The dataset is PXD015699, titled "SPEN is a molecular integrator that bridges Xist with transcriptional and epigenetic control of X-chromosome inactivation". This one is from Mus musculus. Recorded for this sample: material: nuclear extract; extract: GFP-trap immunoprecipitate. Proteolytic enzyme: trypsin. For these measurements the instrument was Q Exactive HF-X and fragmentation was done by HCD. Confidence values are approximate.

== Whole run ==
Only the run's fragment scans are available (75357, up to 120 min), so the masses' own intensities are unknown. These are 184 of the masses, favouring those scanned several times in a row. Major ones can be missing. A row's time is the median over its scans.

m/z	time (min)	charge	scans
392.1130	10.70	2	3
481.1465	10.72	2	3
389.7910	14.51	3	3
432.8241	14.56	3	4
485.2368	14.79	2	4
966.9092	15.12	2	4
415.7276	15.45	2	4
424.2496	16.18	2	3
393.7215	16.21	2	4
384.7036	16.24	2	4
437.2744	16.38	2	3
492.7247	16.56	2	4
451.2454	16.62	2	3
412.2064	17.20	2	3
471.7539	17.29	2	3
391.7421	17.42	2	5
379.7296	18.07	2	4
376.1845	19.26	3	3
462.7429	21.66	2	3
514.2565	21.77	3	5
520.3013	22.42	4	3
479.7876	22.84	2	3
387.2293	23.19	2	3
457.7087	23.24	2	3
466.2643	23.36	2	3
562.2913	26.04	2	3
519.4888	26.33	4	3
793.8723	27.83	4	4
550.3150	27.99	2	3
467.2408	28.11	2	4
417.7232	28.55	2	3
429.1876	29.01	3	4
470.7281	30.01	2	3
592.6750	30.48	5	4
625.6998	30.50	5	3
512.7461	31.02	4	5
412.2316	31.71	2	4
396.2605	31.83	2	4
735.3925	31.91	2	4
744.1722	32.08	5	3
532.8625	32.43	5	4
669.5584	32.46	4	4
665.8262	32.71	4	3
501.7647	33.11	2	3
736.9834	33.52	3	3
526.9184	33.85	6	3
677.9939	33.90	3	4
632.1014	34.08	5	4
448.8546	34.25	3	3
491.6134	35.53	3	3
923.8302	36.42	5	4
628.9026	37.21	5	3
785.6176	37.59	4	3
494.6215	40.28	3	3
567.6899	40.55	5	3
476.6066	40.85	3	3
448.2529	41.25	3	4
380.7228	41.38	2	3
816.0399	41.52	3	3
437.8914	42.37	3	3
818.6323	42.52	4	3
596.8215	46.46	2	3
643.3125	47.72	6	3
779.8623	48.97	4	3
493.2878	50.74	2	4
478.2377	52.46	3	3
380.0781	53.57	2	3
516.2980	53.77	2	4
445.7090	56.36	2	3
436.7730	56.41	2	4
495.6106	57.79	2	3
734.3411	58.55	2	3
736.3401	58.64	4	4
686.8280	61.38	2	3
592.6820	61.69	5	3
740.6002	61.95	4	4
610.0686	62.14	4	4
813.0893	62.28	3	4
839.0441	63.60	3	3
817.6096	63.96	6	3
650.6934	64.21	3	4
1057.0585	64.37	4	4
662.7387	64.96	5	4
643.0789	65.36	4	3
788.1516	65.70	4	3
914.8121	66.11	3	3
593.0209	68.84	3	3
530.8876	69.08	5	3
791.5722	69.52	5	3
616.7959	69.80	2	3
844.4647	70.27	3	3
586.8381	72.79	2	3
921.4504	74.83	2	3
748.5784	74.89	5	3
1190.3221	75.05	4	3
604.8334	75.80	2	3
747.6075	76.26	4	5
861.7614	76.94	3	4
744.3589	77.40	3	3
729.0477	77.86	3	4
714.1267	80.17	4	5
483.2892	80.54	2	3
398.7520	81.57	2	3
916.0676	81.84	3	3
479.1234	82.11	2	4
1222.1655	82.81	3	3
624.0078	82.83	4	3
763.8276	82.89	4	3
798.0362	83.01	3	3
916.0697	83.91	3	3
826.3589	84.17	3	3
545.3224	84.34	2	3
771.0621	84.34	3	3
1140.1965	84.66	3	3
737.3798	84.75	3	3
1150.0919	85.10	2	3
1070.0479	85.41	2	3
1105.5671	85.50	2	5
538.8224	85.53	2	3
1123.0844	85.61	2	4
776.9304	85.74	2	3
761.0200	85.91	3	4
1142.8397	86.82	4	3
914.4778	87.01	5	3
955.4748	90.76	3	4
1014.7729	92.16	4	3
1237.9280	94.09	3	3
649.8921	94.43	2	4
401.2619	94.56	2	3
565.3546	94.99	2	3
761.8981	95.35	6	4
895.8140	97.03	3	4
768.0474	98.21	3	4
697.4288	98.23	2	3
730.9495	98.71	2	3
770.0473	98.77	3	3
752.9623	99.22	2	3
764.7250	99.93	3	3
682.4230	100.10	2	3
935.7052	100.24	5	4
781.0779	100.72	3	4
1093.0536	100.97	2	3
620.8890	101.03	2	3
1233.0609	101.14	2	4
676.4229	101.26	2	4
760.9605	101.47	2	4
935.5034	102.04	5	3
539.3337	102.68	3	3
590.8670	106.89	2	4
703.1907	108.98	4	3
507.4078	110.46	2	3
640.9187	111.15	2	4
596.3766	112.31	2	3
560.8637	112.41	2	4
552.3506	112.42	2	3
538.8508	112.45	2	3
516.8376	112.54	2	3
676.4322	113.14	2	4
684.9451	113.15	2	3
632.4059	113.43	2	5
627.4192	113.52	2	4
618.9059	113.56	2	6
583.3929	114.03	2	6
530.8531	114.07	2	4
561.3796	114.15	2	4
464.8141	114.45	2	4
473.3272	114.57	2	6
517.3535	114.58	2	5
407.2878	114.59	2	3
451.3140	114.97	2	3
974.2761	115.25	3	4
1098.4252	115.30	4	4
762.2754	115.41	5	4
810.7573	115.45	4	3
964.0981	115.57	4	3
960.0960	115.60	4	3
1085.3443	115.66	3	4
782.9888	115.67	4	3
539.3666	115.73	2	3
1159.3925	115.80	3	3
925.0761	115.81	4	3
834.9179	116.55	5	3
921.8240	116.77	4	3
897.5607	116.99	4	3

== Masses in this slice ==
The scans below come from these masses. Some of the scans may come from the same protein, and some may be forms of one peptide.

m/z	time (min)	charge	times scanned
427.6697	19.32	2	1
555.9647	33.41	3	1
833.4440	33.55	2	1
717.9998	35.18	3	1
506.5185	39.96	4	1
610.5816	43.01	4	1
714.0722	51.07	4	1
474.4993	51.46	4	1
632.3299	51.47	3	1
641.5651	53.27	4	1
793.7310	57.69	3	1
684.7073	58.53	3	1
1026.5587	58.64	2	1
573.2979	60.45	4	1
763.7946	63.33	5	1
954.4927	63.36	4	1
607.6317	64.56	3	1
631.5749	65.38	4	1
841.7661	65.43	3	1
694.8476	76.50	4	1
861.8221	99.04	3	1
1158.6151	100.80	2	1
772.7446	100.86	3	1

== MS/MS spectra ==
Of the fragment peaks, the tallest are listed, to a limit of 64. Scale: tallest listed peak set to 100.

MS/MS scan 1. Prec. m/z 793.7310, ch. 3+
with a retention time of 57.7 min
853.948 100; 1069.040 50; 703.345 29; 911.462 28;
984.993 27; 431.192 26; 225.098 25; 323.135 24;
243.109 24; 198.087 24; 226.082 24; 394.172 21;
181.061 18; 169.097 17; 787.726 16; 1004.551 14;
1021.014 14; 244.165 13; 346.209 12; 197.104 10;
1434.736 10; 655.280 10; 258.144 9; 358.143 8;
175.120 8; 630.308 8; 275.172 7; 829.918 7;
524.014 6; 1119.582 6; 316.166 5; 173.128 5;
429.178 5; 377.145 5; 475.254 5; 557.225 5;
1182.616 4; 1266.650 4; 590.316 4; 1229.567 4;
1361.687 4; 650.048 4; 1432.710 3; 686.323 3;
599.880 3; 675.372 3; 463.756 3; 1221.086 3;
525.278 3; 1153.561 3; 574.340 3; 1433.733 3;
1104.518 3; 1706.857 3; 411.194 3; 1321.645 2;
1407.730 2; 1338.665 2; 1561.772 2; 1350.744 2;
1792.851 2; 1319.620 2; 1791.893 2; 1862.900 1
Fragment ions:
275.172: y(2) +QK
346.209: y(3) +A
475.254: y(4) +E
703.345: y(6) +PM
1182.616: y(11)
853.948: y(16)^2
911.462: y(17)^2 +D
984.993: y(18)^2 +F
1069.040: y(20)^2 +PA
243.109: b(2) +QN
411.194: b(4) +PA
258.144: y(2)-NH3
686.323: y(6)-NH3
225.098: b(2)-H2O
226.082: b(2)-NH3
323.135: b(3)-NH3
394.172: b(4)-NH3
655.280: b(6)-H2O
829.918: b(16)-H2O^2
787.726: p-H2O^3
169.097: int(PA)
316.166: int(PAF)
358.143: int(PME)
429.178: int(PMEA)
431.192: int(PAFD)
525.278: int(PAEAR)
Rank 1: QNPAFDPAEARPTPALPMEAQK
Assignment confidence: 0.90
Alternative assignments: none

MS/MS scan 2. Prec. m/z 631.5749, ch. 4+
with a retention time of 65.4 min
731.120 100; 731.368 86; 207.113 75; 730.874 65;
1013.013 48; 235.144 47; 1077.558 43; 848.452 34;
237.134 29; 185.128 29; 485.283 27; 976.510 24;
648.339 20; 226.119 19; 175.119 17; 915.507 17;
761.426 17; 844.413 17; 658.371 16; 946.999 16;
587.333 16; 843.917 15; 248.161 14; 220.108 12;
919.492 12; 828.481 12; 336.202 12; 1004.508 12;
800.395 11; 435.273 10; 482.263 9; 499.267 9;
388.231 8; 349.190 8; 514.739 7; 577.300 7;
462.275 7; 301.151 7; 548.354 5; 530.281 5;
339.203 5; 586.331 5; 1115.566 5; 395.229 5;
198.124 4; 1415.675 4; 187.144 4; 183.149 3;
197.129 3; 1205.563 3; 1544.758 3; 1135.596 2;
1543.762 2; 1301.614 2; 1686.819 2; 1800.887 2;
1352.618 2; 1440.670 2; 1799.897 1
Fragment ions:
248.161: y(2) +TK
395.229: y(3) +F
482.263: y(4) +S
1115.566: y(8)
1301.614: y(10) +AD
1415.675: y(11) +N
800.395: y(13)^2 +AL
1686.819: y(14) +S
843.917: y(14)^2
1799.897: y(15) +I
1013.013: y(17)^2 +PQ
499.267: b(4)
1004.508: y(17)-NH3^2
235.144: a(2)
844.413: y(14)^2 M+1
1800.887: y(15) M+1
Rank 1: YVVHPQISALNADRWYQSFTK
Assignment confidence: 0.99
Alternative assignments: none
Likely interfering peptide: AITGASLADIMAK [z=2] - b(2) 185.128, y(3) 349.190, y(4) 462.275, y(5) 577.300, y(6) 648.339, y(7) 761.426, y(8) 848.452, y(9) 919.492, y(10) 976.510, y(11) 1077.558

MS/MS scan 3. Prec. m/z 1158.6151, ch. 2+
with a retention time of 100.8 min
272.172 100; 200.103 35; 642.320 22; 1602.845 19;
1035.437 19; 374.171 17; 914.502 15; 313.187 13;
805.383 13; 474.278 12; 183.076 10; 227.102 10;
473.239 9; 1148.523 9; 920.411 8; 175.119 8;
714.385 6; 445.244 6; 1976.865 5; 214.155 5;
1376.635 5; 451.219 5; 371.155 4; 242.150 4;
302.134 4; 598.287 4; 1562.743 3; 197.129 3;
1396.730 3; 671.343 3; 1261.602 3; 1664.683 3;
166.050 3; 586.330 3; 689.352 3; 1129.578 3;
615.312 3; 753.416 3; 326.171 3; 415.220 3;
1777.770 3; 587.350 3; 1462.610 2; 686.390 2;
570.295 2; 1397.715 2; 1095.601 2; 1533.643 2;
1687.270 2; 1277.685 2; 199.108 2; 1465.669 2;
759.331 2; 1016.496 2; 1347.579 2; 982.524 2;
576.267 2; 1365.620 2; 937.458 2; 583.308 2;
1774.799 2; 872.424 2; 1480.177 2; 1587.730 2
Fragment ions:
474.278: y(4)
587.350: y(5) +I
914.502: y(8) +PTE
1277.685: y(11) +YSI
1602.845: y(14) +PLD
242.150: b(2) +QL
615.312: b(5) +PEF
714.385: b(6) +V
451.219: b(4)-NH3
598.287: b(5)-NH3
214.155: a(2)
686.390: a(6)
Rank 1: QLPEFVPLDYSIPTEIPVMK
Assignment confidence: 0.90
Alternative assignments: none

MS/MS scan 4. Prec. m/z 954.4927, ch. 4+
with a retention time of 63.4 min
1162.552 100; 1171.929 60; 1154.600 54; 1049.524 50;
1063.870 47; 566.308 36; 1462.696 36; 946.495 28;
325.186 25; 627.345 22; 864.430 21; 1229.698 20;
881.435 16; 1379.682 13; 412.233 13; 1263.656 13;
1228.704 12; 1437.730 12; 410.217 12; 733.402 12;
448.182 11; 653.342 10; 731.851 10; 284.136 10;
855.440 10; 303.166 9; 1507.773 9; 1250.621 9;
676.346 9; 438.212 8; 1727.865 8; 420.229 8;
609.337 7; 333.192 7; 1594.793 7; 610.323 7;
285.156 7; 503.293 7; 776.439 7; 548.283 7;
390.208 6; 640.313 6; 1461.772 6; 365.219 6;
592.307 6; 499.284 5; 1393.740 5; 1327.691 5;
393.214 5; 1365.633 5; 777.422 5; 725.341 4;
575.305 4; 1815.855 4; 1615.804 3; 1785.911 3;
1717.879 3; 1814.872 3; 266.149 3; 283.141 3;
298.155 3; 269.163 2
Fragment ions:
333.192: y(2) +WK
420.229: y(3) +S
592.307: y(5) +TA
1162.552: y(11)
1727.865: y(16)
864.430: y(16)^2
1814.872: y(17) +S
1049.524: y(20)^2 +PSV
1154.600: y(22)^2 +PI
1594.793: y(30)^2
303.166: b(3) +SSK
499.284: b(5) +PV
627.345: b(6) +Q
855.440: b(8) +PM
1379.682: b(13)
1507.773: b(14) +K
285.156: b(3)-H2O
609.337: b(6)-H2O
610.323: b(6)-NH3
266.149: int(PAP)
325.186: int(PVQ)
412.233: int(PWK)
438.212: int(PGPW)
566.308: int(PGPWK)
640.313: int(PVQPMS)
Rank 1: SSKPVQPMSPGPWKPIPSVSPGPWKPAPSMSTASWK
Assignment confidence: 0.90
Alternative assignments: none

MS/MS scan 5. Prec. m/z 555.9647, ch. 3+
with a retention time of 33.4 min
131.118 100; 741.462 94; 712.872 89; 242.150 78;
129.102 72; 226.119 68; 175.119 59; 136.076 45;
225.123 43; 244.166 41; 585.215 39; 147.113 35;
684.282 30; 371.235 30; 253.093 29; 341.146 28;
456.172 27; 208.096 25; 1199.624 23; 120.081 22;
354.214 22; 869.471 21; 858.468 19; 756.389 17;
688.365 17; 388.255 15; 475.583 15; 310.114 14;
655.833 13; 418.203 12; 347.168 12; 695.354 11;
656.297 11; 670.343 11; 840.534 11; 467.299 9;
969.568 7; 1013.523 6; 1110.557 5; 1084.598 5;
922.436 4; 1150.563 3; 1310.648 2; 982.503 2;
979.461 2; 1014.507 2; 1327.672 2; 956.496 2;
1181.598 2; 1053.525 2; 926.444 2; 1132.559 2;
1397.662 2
Fragment ions:
147.113: y(1) +K
388.255: y(3) +LQ
741.462: y(6) +PQK
371.235: y(6)^2
840.534: y(7) +V
969.568: y(8) +E
1084.598: y(9) +D
1199.624: y(10) +D
712.872: y(12)^2 +PQ
475.583: y(12)^3
242.150: b(2) +LQ
129.102: y(1)-H2O
1310.648: y(11)-NH3
655.833: y(11)-NH3^2
225.123: b(2)-NH3
341.146: int(PQD)
354.214: int(PQK)
456.172: int(PQDD)
467.299: int(PQKL)
585.215: int(PQDDE)
684.282: int(PQDDEV)
Rank 1: LQPQDDEVPQKLQK
Assignment confidence: 0.99
Alternative assignments: none

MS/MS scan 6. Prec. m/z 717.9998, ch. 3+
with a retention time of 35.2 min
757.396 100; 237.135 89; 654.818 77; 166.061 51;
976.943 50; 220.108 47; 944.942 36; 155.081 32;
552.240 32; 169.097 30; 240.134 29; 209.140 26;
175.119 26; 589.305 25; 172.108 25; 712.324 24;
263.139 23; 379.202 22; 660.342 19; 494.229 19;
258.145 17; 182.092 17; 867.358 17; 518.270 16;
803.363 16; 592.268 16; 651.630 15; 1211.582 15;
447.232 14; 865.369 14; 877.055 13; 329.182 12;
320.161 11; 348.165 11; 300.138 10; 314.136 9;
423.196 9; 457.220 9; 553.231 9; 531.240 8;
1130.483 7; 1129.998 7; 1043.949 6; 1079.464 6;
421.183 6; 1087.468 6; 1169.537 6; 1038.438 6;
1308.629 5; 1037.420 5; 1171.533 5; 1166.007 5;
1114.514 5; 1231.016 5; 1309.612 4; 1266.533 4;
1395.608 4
Fragment ions:
175.119: y(1) +R
447.232: y(4) +SGQ
518.270: y(5) +A
589.305: y(6) +A
660.342: y(7) +A
757.396: y(8) +P
379.202: y(8)^2
1114.514: y(12)
1211.582: y(13) +P
1308.629: y(14) +P
654.818: y(14)^2
258.145: b(3) +ASV
329.182: b(4) +A
531.240: b(6) +SD
1395.608: b(15)
240.134: b(3)-H2O
712.324: p-NH3^3
314.136: int(PES)
423.196: int(PPGGN)
552.240: int(PPGGNE)
Rank 1: ASVASDPESPPGGNEPAAASGQR
Assignment confidence: 0.99
Alternative assignments: none

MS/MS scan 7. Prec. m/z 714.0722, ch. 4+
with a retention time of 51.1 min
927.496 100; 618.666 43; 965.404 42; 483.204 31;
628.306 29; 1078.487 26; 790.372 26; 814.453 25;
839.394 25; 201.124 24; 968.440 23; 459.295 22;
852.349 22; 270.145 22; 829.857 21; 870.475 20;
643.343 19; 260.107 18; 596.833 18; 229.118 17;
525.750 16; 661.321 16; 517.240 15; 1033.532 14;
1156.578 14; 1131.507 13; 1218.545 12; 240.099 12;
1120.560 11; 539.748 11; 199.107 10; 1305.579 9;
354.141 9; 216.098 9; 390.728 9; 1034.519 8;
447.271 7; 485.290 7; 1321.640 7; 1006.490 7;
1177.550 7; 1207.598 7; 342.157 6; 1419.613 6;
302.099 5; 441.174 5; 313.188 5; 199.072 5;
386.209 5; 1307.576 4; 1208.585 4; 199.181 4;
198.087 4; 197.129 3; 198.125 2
Fragment ions:
459.295: y(4)
968.440: y(8)
1131.507: y(9) +Y
1218.545: y(10) +S
1305.579: y(11) +S
1419.613: y(12) +N
260.107: b(2) +MQ
517.240: b(4) +KE
965.404: b(8)
483.204: b(8)^2
1078.487: b(9) +L
539.748: b(9)^2
1177.550: b(10) +V
643.343: y(6)-H3PO4
852.349: y(7)-NH3
386.209: y(7)-H3PO4^2
870.475: y(8)-H3PO4
1033.532: y(9)-H3PO4
1120.560: y(10)-H3PO4
1207.598: y(11)-H3PO4
1321.640: y(12)-H3PO4
661.321: y(12)-H3PO4^2
829.857: y(14)-H2O^2
201.124: int(DL-CO)
229.118: int(DL)
302.099: int(GED)
313.188: int(PSK)
Rank 1: MQKEFGEDLVEQNSSYVQDS[Phospho]PSKK
Assignment confidence: 0.95
Alternative assignments: none

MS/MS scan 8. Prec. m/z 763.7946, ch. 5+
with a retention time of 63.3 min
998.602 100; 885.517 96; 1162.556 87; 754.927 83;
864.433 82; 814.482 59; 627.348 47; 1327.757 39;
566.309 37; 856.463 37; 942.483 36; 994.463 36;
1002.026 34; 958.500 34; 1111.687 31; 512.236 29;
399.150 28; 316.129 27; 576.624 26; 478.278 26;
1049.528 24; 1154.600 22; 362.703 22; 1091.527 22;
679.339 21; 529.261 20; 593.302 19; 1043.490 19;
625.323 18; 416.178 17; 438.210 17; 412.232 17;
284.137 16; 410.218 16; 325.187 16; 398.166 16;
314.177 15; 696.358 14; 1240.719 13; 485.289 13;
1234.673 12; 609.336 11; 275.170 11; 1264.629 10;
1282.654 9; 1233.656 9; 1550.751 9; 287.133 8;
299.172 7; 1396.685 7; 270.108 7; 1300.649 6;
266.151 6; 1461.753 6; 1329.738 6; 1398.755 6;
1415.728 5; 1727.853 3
Same neutral mass as scan 4, in a different charge state and at about the same time. The peaks in common include scan 4's b(6), y(11), y(16), y(16)^2, y(20)^2 and y(22)^2.
Fragment ions:
679.339: y(6)
994.463: y(9) +PSM
1162.556: y(11) +PA
1727.853: y(16)
864.433: y(16)^2
576.624: y(16)^3
1049.528: y(20)^2
1154.600: y(22)^2 +PI
958.500: y(27)^3
627.348: b(6)
314.177: b(6)^2
362.703: b(7)^2 +P
942.483: b(9) +MS
609.336: b(6)-H2O
275.170: a(3)
266.151: int(PAP)
325.187: int(PVQ)
412.232: int(PWK)
566.309: int(PGPWK)
Rank 1: SSKPVQPMSPGPWKPIPSVSPGPWKPAPSMSTASWK
Assignment confidence: 0.90
Alternative assignments: none

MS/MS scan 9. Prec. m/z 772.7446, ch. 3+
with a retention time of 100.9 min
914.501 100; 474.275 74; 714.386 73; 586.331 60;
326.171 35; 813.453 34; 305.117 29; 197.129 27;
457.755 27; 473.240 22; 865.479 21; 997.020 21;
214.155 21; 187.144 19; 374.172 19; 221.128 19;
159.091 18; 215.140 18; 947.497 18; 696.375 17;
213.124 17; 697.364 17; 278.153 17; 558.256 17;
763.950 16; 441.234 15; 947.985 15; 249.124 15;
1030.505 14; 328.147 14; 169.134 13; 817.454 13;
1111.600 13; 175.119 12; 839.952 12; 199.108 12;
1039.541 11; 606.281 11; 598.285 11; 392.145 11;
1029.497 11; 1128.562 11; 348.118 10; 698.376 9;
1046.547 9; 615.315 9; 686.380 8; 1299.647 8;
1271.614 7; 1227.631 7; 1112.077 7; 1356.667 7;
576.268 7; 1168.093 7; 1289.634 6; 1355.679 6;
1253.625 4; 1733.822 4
The same neutral mass as scan 3, at another charge and at about the same time. The peaks in common include scan 3's b(5), b(6), y(4) and y(8).
Fragment ions:
278.153: y(2) +MK
474.275: y(4) +PV
817.454: y(7) +TEI
914.501: y(8) +P
457.755: y(8)^2
615.315: b(5)
714.386: b(6) +V
1039.541: b(9) +PLD
1289.634: b(11) +YS
598.285: b(5)-NH3
696.375: b(6)-H2O
697.364: b(6)-NH3
1271.614: b(11)-H2O
214.155: a(2)
326.171: int(PLD)
374.172: int(PEF)
441.234: int(IPTE)
473.240: int(PEFV)
576.268: int(PLDYS)
Rank 1: QLPEFVPLDYSIPTEIPVMK
Assignment confidence: 0.90
Alternative assignments: none

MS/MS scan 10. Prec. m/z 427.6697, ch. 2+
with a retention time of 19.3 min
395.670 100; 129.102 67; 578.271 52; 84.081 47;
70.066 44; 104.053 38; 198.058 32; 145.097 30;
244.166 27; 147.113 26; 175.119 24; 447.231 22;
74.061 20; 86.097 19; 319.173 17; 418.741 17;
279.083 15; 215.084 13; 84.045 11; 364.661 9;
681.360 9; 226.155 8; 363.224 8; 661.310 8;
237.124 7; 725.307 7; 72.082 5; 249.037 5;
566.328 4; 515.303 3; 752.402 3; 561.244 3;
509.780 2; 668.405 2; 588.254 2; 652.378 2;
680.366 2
Fragment ions: no ion series assigned
Rank 1: no peptide assigned

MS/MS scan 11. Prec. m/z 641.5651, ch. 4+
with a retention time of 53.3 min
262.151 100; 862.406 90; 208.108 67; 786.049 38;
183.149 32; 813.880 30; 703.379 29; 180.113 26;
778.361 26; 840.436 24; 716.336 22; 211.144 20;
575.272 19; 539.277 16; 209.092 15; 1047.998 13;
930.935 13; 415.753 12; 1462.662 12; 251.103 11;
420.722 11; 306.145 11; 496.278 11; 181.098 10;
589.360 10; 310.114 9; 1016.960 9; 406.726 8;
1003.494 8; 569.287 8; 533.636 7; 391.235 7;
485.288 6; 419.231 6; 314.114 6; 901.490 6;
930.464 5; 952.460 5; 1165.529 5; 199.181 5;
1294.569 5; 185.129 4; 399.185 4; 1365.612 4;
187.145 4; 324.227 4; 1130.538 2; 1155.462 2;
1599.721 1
Fragment ions: no ion series assigned
Rank 1: not identified

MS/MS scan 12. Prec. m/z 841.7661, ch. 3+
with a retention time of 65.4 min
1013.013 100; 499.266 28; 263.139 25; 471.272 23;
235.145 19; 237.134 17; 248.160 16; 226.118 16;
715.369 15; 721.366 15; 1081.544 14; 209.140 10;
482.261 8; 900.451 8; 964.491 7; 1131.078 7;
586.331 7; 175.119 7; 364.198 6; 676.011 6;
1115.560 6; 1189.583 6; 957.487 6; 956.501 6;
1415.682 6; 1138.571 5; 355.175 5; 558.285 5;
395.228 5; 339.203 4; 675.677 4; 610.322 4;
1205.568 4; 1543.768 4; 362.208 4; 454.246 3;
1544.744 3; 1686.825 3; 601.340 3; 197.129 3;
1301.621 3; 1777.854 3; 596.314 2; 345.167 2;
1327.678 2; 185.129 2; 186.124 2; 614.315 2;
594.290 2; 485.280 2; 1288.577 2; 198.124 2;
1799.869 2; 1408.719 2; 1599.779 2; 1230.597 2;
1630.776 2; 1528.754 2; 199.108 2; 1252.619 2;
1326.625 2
Same neutral mass as scan 2, at another charge and at about the same time. Shared peaks include scan 2's y(2), y(3), y(4), y(8), y(10), y(11), y(14) and y(17)^2.
Fragment ions:
248.160: y(2) +TK
395.228: y(3) +F
482.261: y(4) +S
610.322: y(5) +Q
1115.560: y(8) +RWY
558.285: y(8)^2
1230.597: y(9) +D
1301.621: y(10) +A
1415.682: y(11) +N
1528.754: y(12) +L
1599.779: y(13) +A
1686.825: y(14) +S
900.451: y(15)^2 +I
964.491: y(16)^2 +Q
1013.013: y(17)^2 +P
1081.544: y(18)^2 +H
721.366: y(18)^3
1131.078: y(19)^2 +V
263.139: b(2) +YV
362.208: b(3) +V
499.266: b(4) +H
596.314: b(5) +P
1408.719: b(13)
957.487: b(16)^2 +RWY
1138.571: b(19)^2 +QSF
235.145: a(2)
471.272: a(4)
185.129: int(AL)
198.124: int(PQ-CO)
209.140: int(VH-CO)
226.118: int(PQ)
237.134: int(VH)
339.203: int(PQI)
Rank 1: YVVHPQISALNADRWYQSFTK
Assignment confidence: 0.99
Alternative assignments: none

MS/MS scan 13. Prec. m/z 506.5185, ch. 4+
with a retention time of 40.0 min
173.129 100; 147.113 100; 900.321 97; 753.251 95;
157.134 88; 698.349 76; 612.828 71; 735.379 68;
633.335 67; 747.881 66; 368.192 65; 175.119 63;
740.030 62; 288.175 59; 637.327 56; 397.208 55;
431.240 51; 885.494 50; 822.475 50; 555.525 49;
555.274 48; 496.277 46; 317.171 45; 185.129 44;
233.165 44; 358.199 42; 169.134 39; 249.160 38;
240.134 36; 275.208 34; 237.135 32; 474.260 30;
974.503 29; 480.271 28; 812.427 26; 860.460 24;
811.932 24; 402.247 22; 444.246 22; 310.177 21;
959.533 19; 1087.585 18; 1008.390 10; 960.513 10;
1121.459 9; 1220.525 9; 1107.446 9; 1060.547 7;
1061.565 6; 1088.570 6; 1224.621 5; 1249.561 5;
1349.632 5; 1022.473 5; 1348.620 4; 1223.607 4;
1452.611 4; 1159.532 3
Fragment ions:
147.113: y(1) +K
275.208: y(2) +K
822.475: y(7)
959.533: y(8) +H
480.271: y(8)^2
698.349: y(12)^2
747.881: y(13)^2 +V
811.932: y(14)^2 +K
637.327: y(17)^3 +ASE
185.129: b(2) +LA
157.134: a(2)
444.246: int(SEKV)
812.427: y(14)^2 M+1
Rank 1: LASEKVGDYTHAAEYLKK
Assignment confidence: 0.99
Alternative assignments: none

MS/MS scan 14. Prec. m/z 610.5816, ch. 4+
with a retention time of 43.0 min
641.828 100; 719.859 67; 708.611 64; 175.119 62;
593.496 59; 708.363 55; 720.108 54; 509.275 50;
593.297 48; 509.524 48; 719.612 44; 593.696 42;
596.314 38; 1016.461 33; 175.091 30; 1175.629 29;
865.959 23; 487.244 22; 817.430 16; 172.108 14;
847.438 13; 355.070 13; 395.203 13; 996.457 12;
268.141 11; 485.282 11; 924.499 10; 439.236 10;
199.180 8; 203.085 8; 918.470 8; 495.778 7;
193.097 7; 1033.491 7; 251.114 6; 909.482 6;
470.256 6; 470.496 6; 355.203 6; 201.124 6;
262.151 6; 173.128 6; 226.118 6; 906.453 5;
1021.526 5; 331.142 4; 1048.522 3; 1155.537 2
Fragment ions:
924.499: y(8)
1175.629: y(11) +PGP
817.430: y(15)^2
865.959: y(16)^2 +P
909.482: y(17)^2 +S
355.203: b(3) +RPT
262.151: b(5)^2 +PA
918.470: b(19)-H2O^2
Rank 1: RPTPAVSPGSWKPGPPGSPRPWK
Assignment confidence: 0.90
Alternative assignments: none

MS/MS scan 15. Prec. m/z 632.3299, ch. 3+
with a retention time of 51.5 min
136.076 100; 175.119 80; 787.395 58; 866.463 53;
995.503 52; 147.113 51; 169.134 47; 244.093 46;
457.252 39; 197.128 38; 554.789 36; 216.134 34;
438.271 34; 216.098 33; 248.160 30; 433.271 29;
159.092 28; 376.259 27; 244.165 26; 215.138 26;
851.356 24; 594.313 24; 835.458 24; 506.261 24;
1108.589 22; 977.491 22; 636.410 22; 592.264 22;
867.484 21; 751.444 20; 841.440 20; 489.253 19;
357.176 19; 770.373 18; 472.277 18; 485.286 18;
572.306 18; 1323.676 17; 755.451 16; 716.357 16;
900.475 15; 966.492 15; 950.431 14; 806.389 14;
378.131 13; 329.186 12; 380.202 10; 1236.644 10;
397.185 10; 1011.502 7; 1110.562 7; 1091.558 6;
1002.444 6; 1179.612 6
Fragment ions:
147.113: y(1) +K
248.160: y(2) +T
376.259: y(3) +K
636.410: y(5) +FL
751.444: y(6) +D
866.463: y(7) +D
995.503: y(8) +E
1108.589: y(9) +L
554.789: y(9)^2
1179.612: y(10) +A
1236.644: y(11) +G
1323.676: y(12) +S
216.134: b(2) +SK
572.306: b(5) +NEI
716.357: b(7) +SG
787.395: b(8) +A
900.475: b(9) +L
977.491: y(8)-H2O
489.253: y(8)-H2O^2
1091.558: y(9)-NH3
770.373: b(8)-NH3
1011.502: b(10)-H2O
506.261: b(10)-H2O^2
216.098: int(SGA)
244.093: int(NE)
357.176: int(NEI)
378.131: int(DDF)
Rank 1: SKNEISGALEDDFLKTK
Assignment confidence: 0.99
Alternative assignments: none

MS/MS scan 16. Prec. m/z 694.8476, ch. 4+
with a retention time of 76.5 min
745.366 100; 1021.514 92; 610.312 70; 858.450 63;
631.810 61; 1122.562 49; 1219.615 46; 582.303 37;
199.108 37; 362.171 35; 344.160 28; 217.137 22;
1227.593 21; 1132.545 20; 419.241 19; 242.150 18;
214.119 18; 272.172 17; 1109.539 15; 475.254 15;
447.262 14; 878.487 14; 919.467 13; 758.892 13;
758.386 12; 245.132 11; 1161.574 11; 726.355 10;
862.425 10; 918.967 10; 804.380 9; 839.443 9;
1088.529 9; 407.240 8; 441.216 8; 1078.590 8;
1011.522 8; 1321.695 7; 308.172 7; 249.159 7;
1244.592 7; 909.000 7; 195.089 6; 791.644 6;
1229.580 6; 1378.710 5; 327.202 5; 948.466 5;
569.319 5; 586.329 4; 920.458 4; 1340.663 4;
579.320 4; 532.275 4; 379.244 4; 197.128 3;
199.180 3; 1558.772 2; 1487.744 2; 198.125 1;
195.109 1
Fragment ions:
441.216: y(3) +YMK
569.319: y(4) +K
1011.522: y(8)
1227.593: y(10) +SE
1340.663: y(11) +I
1487.744: y(12) +F
1558.772: y(13) +A
1161.574: y(19)^2
214.119: b(2) +NV
327.202: b(3) +L
1122.562: y(9)-H2O
Rank 1: NVLQFTEEKEAFISEEEIAKYMK
Assignment confidence: 0.90
Alternative assignments: none
Likely interfering peptide: GIPTYIYYFPR [z=2] - y(2) 272.172, y(3) 419.241, b(5) 532.275, y(4) 582.303, y(5) 745.366, y(6) 858.450, y(7) 1021.514, y(9) 1219.615

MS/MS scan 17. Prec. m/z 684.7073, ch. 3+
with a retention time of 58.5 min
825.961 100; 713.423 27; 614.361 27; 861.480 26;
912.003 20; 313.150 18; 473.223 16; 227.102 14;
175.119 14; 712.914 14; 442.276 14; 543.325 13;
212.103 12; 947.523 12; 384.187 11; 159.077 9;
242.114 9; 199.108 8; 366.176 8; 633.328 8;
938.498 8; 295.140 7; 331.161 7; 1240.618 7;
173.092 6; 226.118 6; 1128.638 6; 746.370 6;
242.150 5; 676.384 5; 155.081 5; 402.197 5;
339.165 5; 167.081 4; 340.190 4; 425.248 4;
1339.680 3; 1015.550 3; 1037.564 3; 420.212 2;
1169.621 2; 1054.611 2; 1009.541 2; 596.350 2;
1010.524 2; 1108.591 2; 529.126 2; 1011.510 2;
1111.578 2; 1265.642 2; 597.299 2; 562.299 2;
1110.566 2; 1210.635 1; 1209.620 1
Fragment ions:
175.119: y(1) +R
442.276: y(4) +PVA
543.325: y(5) +T
614.361: y(6) +A
713.423: y(7) +V
712.914: y(13)^2
825.961: y(15)^2 +PE
861.480: y(16)^2 +A
912.003: y(17)^2 +T
947.523: y(18)^2 +A
159.077: b(2) +AS
331.161: b(4) +AT
402.197: b(5) +A
1111.578: b(11)
1240.618: b(12) +E
1339.680: b(13) +V
425.248: y(4)-NH3
596.350: y(6)-H2O
212.103: b(3)-H2O
313.150: b(4)-H2O
384.187: b(5)-H2O
155.081: int(AT-H2O)
173.092: int(AT)
199.108: int(TP)
227.102: int(PE)
597.299: int(PEVRD)
Rank 1: ASATAPEVRDLEVVATPVAR
Assignment confidence: 0.99
Alternative assignments: none

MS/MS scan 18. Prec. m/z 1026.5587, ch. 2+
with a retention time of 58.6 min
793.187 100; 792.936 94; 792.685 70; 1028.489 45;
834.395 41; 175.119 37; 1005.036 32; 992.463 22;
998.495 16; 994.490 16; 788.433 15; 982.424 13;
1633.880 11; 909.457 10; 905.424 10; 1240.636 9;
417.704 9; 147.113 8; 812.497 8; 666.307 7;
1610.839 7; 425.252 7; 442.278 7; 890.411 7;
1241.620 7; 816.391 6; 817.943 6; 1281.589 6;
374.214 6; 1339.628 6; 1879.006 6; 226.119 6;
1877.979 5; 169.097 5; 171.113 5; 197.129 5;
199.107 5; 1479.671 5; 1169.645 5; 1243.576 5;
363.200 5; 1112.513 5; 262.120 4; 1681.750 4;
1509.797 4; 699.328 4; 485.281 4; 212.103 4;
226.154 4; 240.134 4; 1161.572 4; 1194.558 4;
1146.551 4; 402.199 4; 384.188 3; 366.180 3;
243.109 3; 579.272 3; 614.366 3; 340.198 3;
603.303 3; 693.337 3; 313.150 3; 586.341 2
The same neutral mass as scan 17, in a different charge state and at about the same time. The peaks in common include scan 17's b(5), b(12), y(1), y(4) and y(6).
Fragment ions:
175.119: y(1) +R
442.278: y(4) +PVA
614.366: y(6) +AT
812.497: y(8) +VV
1169.645: y(11) +DLE
402.199: b(5)
998.495: b(10)
1240.636: b(12) +LE
1509.797: b(15) +VVA
1610.839: b(16) +T
1877.979: b(19) +PVA
425.252: y(4)-NH3
1633.880: y(15)-NH3
212.103: b(3)-H2O
313.150: b(4)-H2O
384.188: b(5)-H2O
Rank 1: ASATAPEVRDLEVVATPVAR
Assignment confidence: 0.90
Alternative assignments: none

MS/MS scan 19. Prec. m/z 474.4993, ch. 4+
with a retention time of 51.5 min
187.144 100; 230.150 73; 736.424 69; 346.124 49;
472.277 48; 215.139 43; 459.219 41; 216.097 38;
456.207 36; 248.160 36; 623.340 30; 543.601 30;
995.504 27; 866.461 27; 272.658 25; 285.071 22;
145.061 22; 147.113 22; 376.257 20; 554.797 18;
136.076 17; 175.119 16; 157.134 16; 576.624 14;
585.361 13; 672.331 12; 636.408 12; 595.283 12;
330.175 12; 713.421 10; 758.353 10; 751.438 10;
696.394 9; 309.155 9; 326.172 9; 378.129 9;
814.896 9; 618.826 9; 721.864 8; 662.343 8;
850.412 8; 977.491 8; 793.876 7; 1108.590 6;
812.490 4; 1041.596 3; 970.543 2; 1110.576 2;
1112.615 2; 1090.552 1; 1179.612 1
Same neutral mass as scan 15, at another charge and at about the same time. Recurring here: scan 15's y(2), y(3), y(5), y(6), y(7), y(8), y(9) and y(9)^2.
Fragment ions:
147.113: y(1) +K
248.160: y(2) +T
376.257: y(3) +K
636.408: y(5) +FL
751.438: y(6) +D
866.461: y(7) +D
995.504: y(8) +E
1108.590: y(9) +L
554.797: y(9)^2
618.826: y(11)^2 +GA
662.343: y(12)^2 +S
330.175: b(3) +SKN
459.219: b(4) +E
230.150: y(2)-H2O
977.491: y(8)-H2O
216.097: int(SGA)
378.129: int(DDF)
Rank 1: SKNEISGALEDDFLKTK
Assignment confidence: 0.99
Alternative assignments: none

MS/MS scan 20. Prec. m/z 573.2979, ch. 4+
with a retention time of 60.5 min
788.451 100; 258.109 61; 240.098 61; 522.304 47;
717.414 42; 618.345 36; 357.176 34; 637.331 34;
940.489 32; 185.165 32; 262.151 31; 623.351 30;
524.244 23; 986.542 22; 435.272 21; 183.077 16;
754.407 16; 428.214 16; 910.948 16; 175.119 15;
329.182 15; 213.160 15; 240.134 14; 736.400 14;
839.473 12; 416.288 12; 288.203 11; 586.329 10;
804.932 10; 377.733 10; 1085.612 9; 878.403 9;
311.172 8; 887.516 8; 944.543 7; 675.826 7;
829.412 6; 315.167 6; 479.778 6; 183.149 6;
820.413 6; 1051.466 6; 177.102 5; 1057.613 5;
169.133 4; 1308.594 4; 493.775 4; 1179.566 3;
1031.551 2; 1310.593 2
Fragment ions:
175.119: y(1) +R
288.203: y(2) +I
435.272: y(3) +F
522.304: y(4) +S
623.351: y(5) +T
829.412: y(14)^2
910.948: y(15)^2 +Y
213.160: b(2) +LV
675.826: b(11)^2
820.413: y(14)-H2O^2
185.165: a(2)
Rank 1: LVEKYESDRTELGFTSFIR
Assignment confidence: 0.99
Alternative assignments: none

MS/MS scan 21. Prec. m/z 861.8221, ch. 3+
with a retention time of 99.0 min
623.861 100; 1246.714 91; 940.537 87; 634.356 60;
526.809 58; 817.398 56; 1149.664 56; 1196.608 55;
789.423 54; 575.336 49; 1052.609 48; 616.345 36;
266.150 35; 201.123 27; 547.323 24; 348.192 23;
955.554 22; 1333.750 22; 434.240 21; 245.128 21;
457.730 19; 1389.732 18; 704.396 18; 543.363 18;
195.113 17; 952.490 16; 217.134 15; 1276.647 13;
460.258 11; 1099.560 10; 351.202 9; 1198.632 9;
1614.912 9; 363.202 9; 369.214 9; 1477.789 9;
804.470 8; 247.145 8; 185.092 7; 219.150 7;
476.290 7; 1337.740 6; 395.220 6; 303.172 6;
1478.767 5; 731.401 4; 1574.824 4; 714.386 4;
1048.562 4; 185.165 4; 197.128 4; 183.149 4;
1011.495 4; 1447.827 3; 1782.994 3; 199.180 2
Fragment ions:
543.363: y(5)
955.554: y(9)
1052.609: y(10) +P
526.809: y(10)^2
1149.664: y(11) +P
575.336: y(11)^2
1246.714: y(12) +P
623.861: y(12)^2
1333.750: y(13) +S
1614.912: y(16) +PAL
940.537: y(19)^2 +PPA
201.123: b(2) +TV
348.192: b(3) +F
704.396: b(7)
1337.740: b(14)
185.092: int(SP)
195.113: int(PP)
219.150: int(VF-CO)
247.145: int(VF)
266.150: int(PPA)
363.202: int(PPAP)
369.214: int(PALS)
434.240: int(PPAPA)
547.323: int(PPAPAL)
Rank 1: TVFVSGLPPAPALSPPPPSLDLAALR
Assignment confidence: 0.90
Alternative assignments: none

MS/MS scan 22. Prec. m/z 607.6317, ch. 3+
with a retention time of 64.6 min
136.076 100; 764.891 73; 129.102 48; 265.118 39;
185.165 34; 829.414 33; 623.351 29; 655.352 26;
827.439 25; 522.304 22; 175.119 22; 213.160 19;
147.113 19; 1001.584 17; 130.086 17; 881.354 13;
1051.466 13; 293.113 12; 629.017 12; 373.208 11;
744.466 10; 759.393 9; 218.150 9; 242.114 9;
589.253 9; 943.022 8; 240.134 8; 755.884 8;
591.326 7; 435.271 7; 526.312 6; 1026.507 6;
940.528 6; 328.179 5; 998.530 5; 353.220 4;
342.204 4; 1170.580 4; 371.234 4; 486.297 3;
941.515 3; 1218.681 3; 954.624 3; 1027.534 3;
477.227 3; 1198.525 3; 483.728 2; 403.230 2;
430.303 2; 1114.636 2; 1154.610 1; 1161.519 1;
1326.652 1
Against scan 20, the neutral mass is about 469.29 Da lighter. Shared peaks include scan 20's y(1), y(3), y(4), y(5) and y(14)^2.
Fragment ions:
175.119: y(1) +R
435.271: y(3) +FI
522.304: y(4) +S
623.351: y(5) +T
827.439: y(7) +GF
940.528: y(8) +L
764.891: y(13)^2
829.414: y(14)^2 +E
293.113: b(2) +YE
1051.466: b(9)
655.352: y(11)-NH3^2
755.884: y(13)-H2O^2
265.118: a(2)
136.076: Imm-Y
Rank 1: YESDRTELGFTSFIR
Assignment confidence: 0.99
Alternative assignments: none

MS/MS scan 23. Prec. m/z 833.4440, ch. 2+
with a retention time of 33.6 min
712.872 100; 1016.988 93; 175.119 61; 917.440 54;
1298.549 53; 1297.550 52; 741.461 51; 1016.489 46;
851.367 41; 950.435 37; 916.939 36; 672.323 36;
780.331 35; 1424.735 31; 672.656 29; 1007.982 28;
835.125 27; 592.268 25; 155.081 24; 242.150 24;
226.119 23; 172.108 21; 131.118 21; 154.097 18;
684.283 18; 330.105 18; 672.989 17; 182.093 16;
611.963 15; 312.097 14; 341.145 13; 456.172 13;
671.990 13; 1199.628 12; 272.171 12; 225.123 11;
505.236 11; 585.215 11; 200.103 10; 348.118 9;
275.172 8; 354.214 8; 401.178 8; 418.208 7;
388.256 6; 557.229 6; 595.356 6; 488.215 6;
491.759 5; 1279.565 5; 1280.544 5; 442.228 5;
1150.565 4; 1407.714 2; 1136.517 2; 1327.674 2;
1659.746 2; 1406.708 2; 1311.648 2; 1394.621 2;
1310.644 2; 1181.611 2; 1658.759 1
The same neutral mass as scan 5, in a different charge state and at about the same time. Shared peaks include that scan's b(2), y(3), y(6), y(10) and y(12)^2.
Fragment ions:
275.172: y(2) +QK
388.256: y(3) +L
741.461: y(6) +PQK
1199.628: y(10)
1327.674: y(11) +Q
1424.735: y(12) +P
712.872: y(12)^2
242.150: b(2) +LQ
1181.611: y(10)-H2O
1407.714: y(12)-NH3
225.123: b(2)-NH3
Rank 1: LQPQDDEVPQKLQK
Assignment confidence: 0.90
Alternative assignments: none

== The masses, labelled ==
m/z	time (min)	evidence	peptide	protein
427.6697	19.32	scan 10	unlabelled	-
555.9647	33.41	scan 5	LQPQDDEVPQKLQK	Rnmt
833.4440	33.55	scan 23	LQPQDDEVPQKLQK	Rnmt
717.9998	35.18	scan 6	ASVASDPESPPGGNEPAAASGQR	Rnmt
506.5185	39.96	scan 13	LASEKVGDYTHAAEYLKK	Rnmt
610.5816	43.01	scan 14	RPTPAVSPGSWKPGPPGSPRPWK	Champ1
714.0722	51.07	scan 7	MQKEFGEDLVEQNSSYVQDS[Phospho]PSKK	Rnmt
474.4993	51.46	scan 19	SKNEISGALEDDFLKTK	Nkapd1
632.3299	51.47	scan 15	SKNEISGALEDDFLKTK	Nkapd1
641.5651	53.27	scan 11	unlabelled	-
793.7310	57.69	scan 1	QNPAFDPAEARPTPALPMEAQK	Champ1
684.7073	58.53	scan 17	ASATAPEVRDLEVVATPVAR	Mrps30
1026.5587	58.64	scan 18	ASATAPEVRDLEVVATPVAR	Mrps30
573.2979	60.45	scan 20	LVEKYESDRTELGFTSFIR	Pdia5
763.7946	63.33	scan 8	SSKPVQPMSPGPWKPIPSVSPGPWKPAPSMSTASWK	Champ1
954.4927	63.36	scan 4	SSKPVQPMSPGPWKPIPSVSPGPWKPAPSMSTASWK	Champ1
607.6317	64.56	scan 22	YESDRTELGFTSFIR	Pdia5
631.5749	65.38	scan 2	YVVHPQISALNADRWYQSFTK	Mrps30
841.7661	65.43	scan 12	YVVHPQISALNADRWYQSFTK	Mrps30
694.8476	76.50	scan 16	NVLQFTEEKEAFISEEEIAKYMK	Champ1
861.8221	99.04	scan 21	TVFVSGLPPAPALSPPPPSLDLAALR	Mrps30
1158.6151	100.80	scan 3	QLPEFVPLDYSIPTEIPVMK	Mrps30
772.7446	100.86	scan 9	QLPEFVPLDYSIPTEIPVMK	Mrps30

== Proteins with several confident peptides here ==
- Scans 1, 4, 8, 14 and 16: 4 peptides of Chromosome alignment-maintaining phosphoprotein 1 (Champ1, Q8K327). These scans cover residues 115-136, 292-314, 326-361 and 671-693 of its 802 residues.
- Scans 2, 3, 9, 12, 17, 18 and 21: 4 peptides of Large ribosomal subunit protein mL65 (Mrps30, Q9D0G0). These scans cover residues 24-43, 91-137 and 240-259 of its 442 residues.
- Scans 5, 6, 7, 13 and 23: 4 peptides of mRNA cap guanine-N(7) methyltransferase (Rnmt, Q9D0L8). These scans cover residues 7-29, 45-68, 116-129 and 418-435 of its 465 residues.
- Scans 20 and 22: 2 peptides of Protein disulfide-isomerase A5 (Pdia5, Q921X9). These scans cover residues 482-500 of its 517 residues.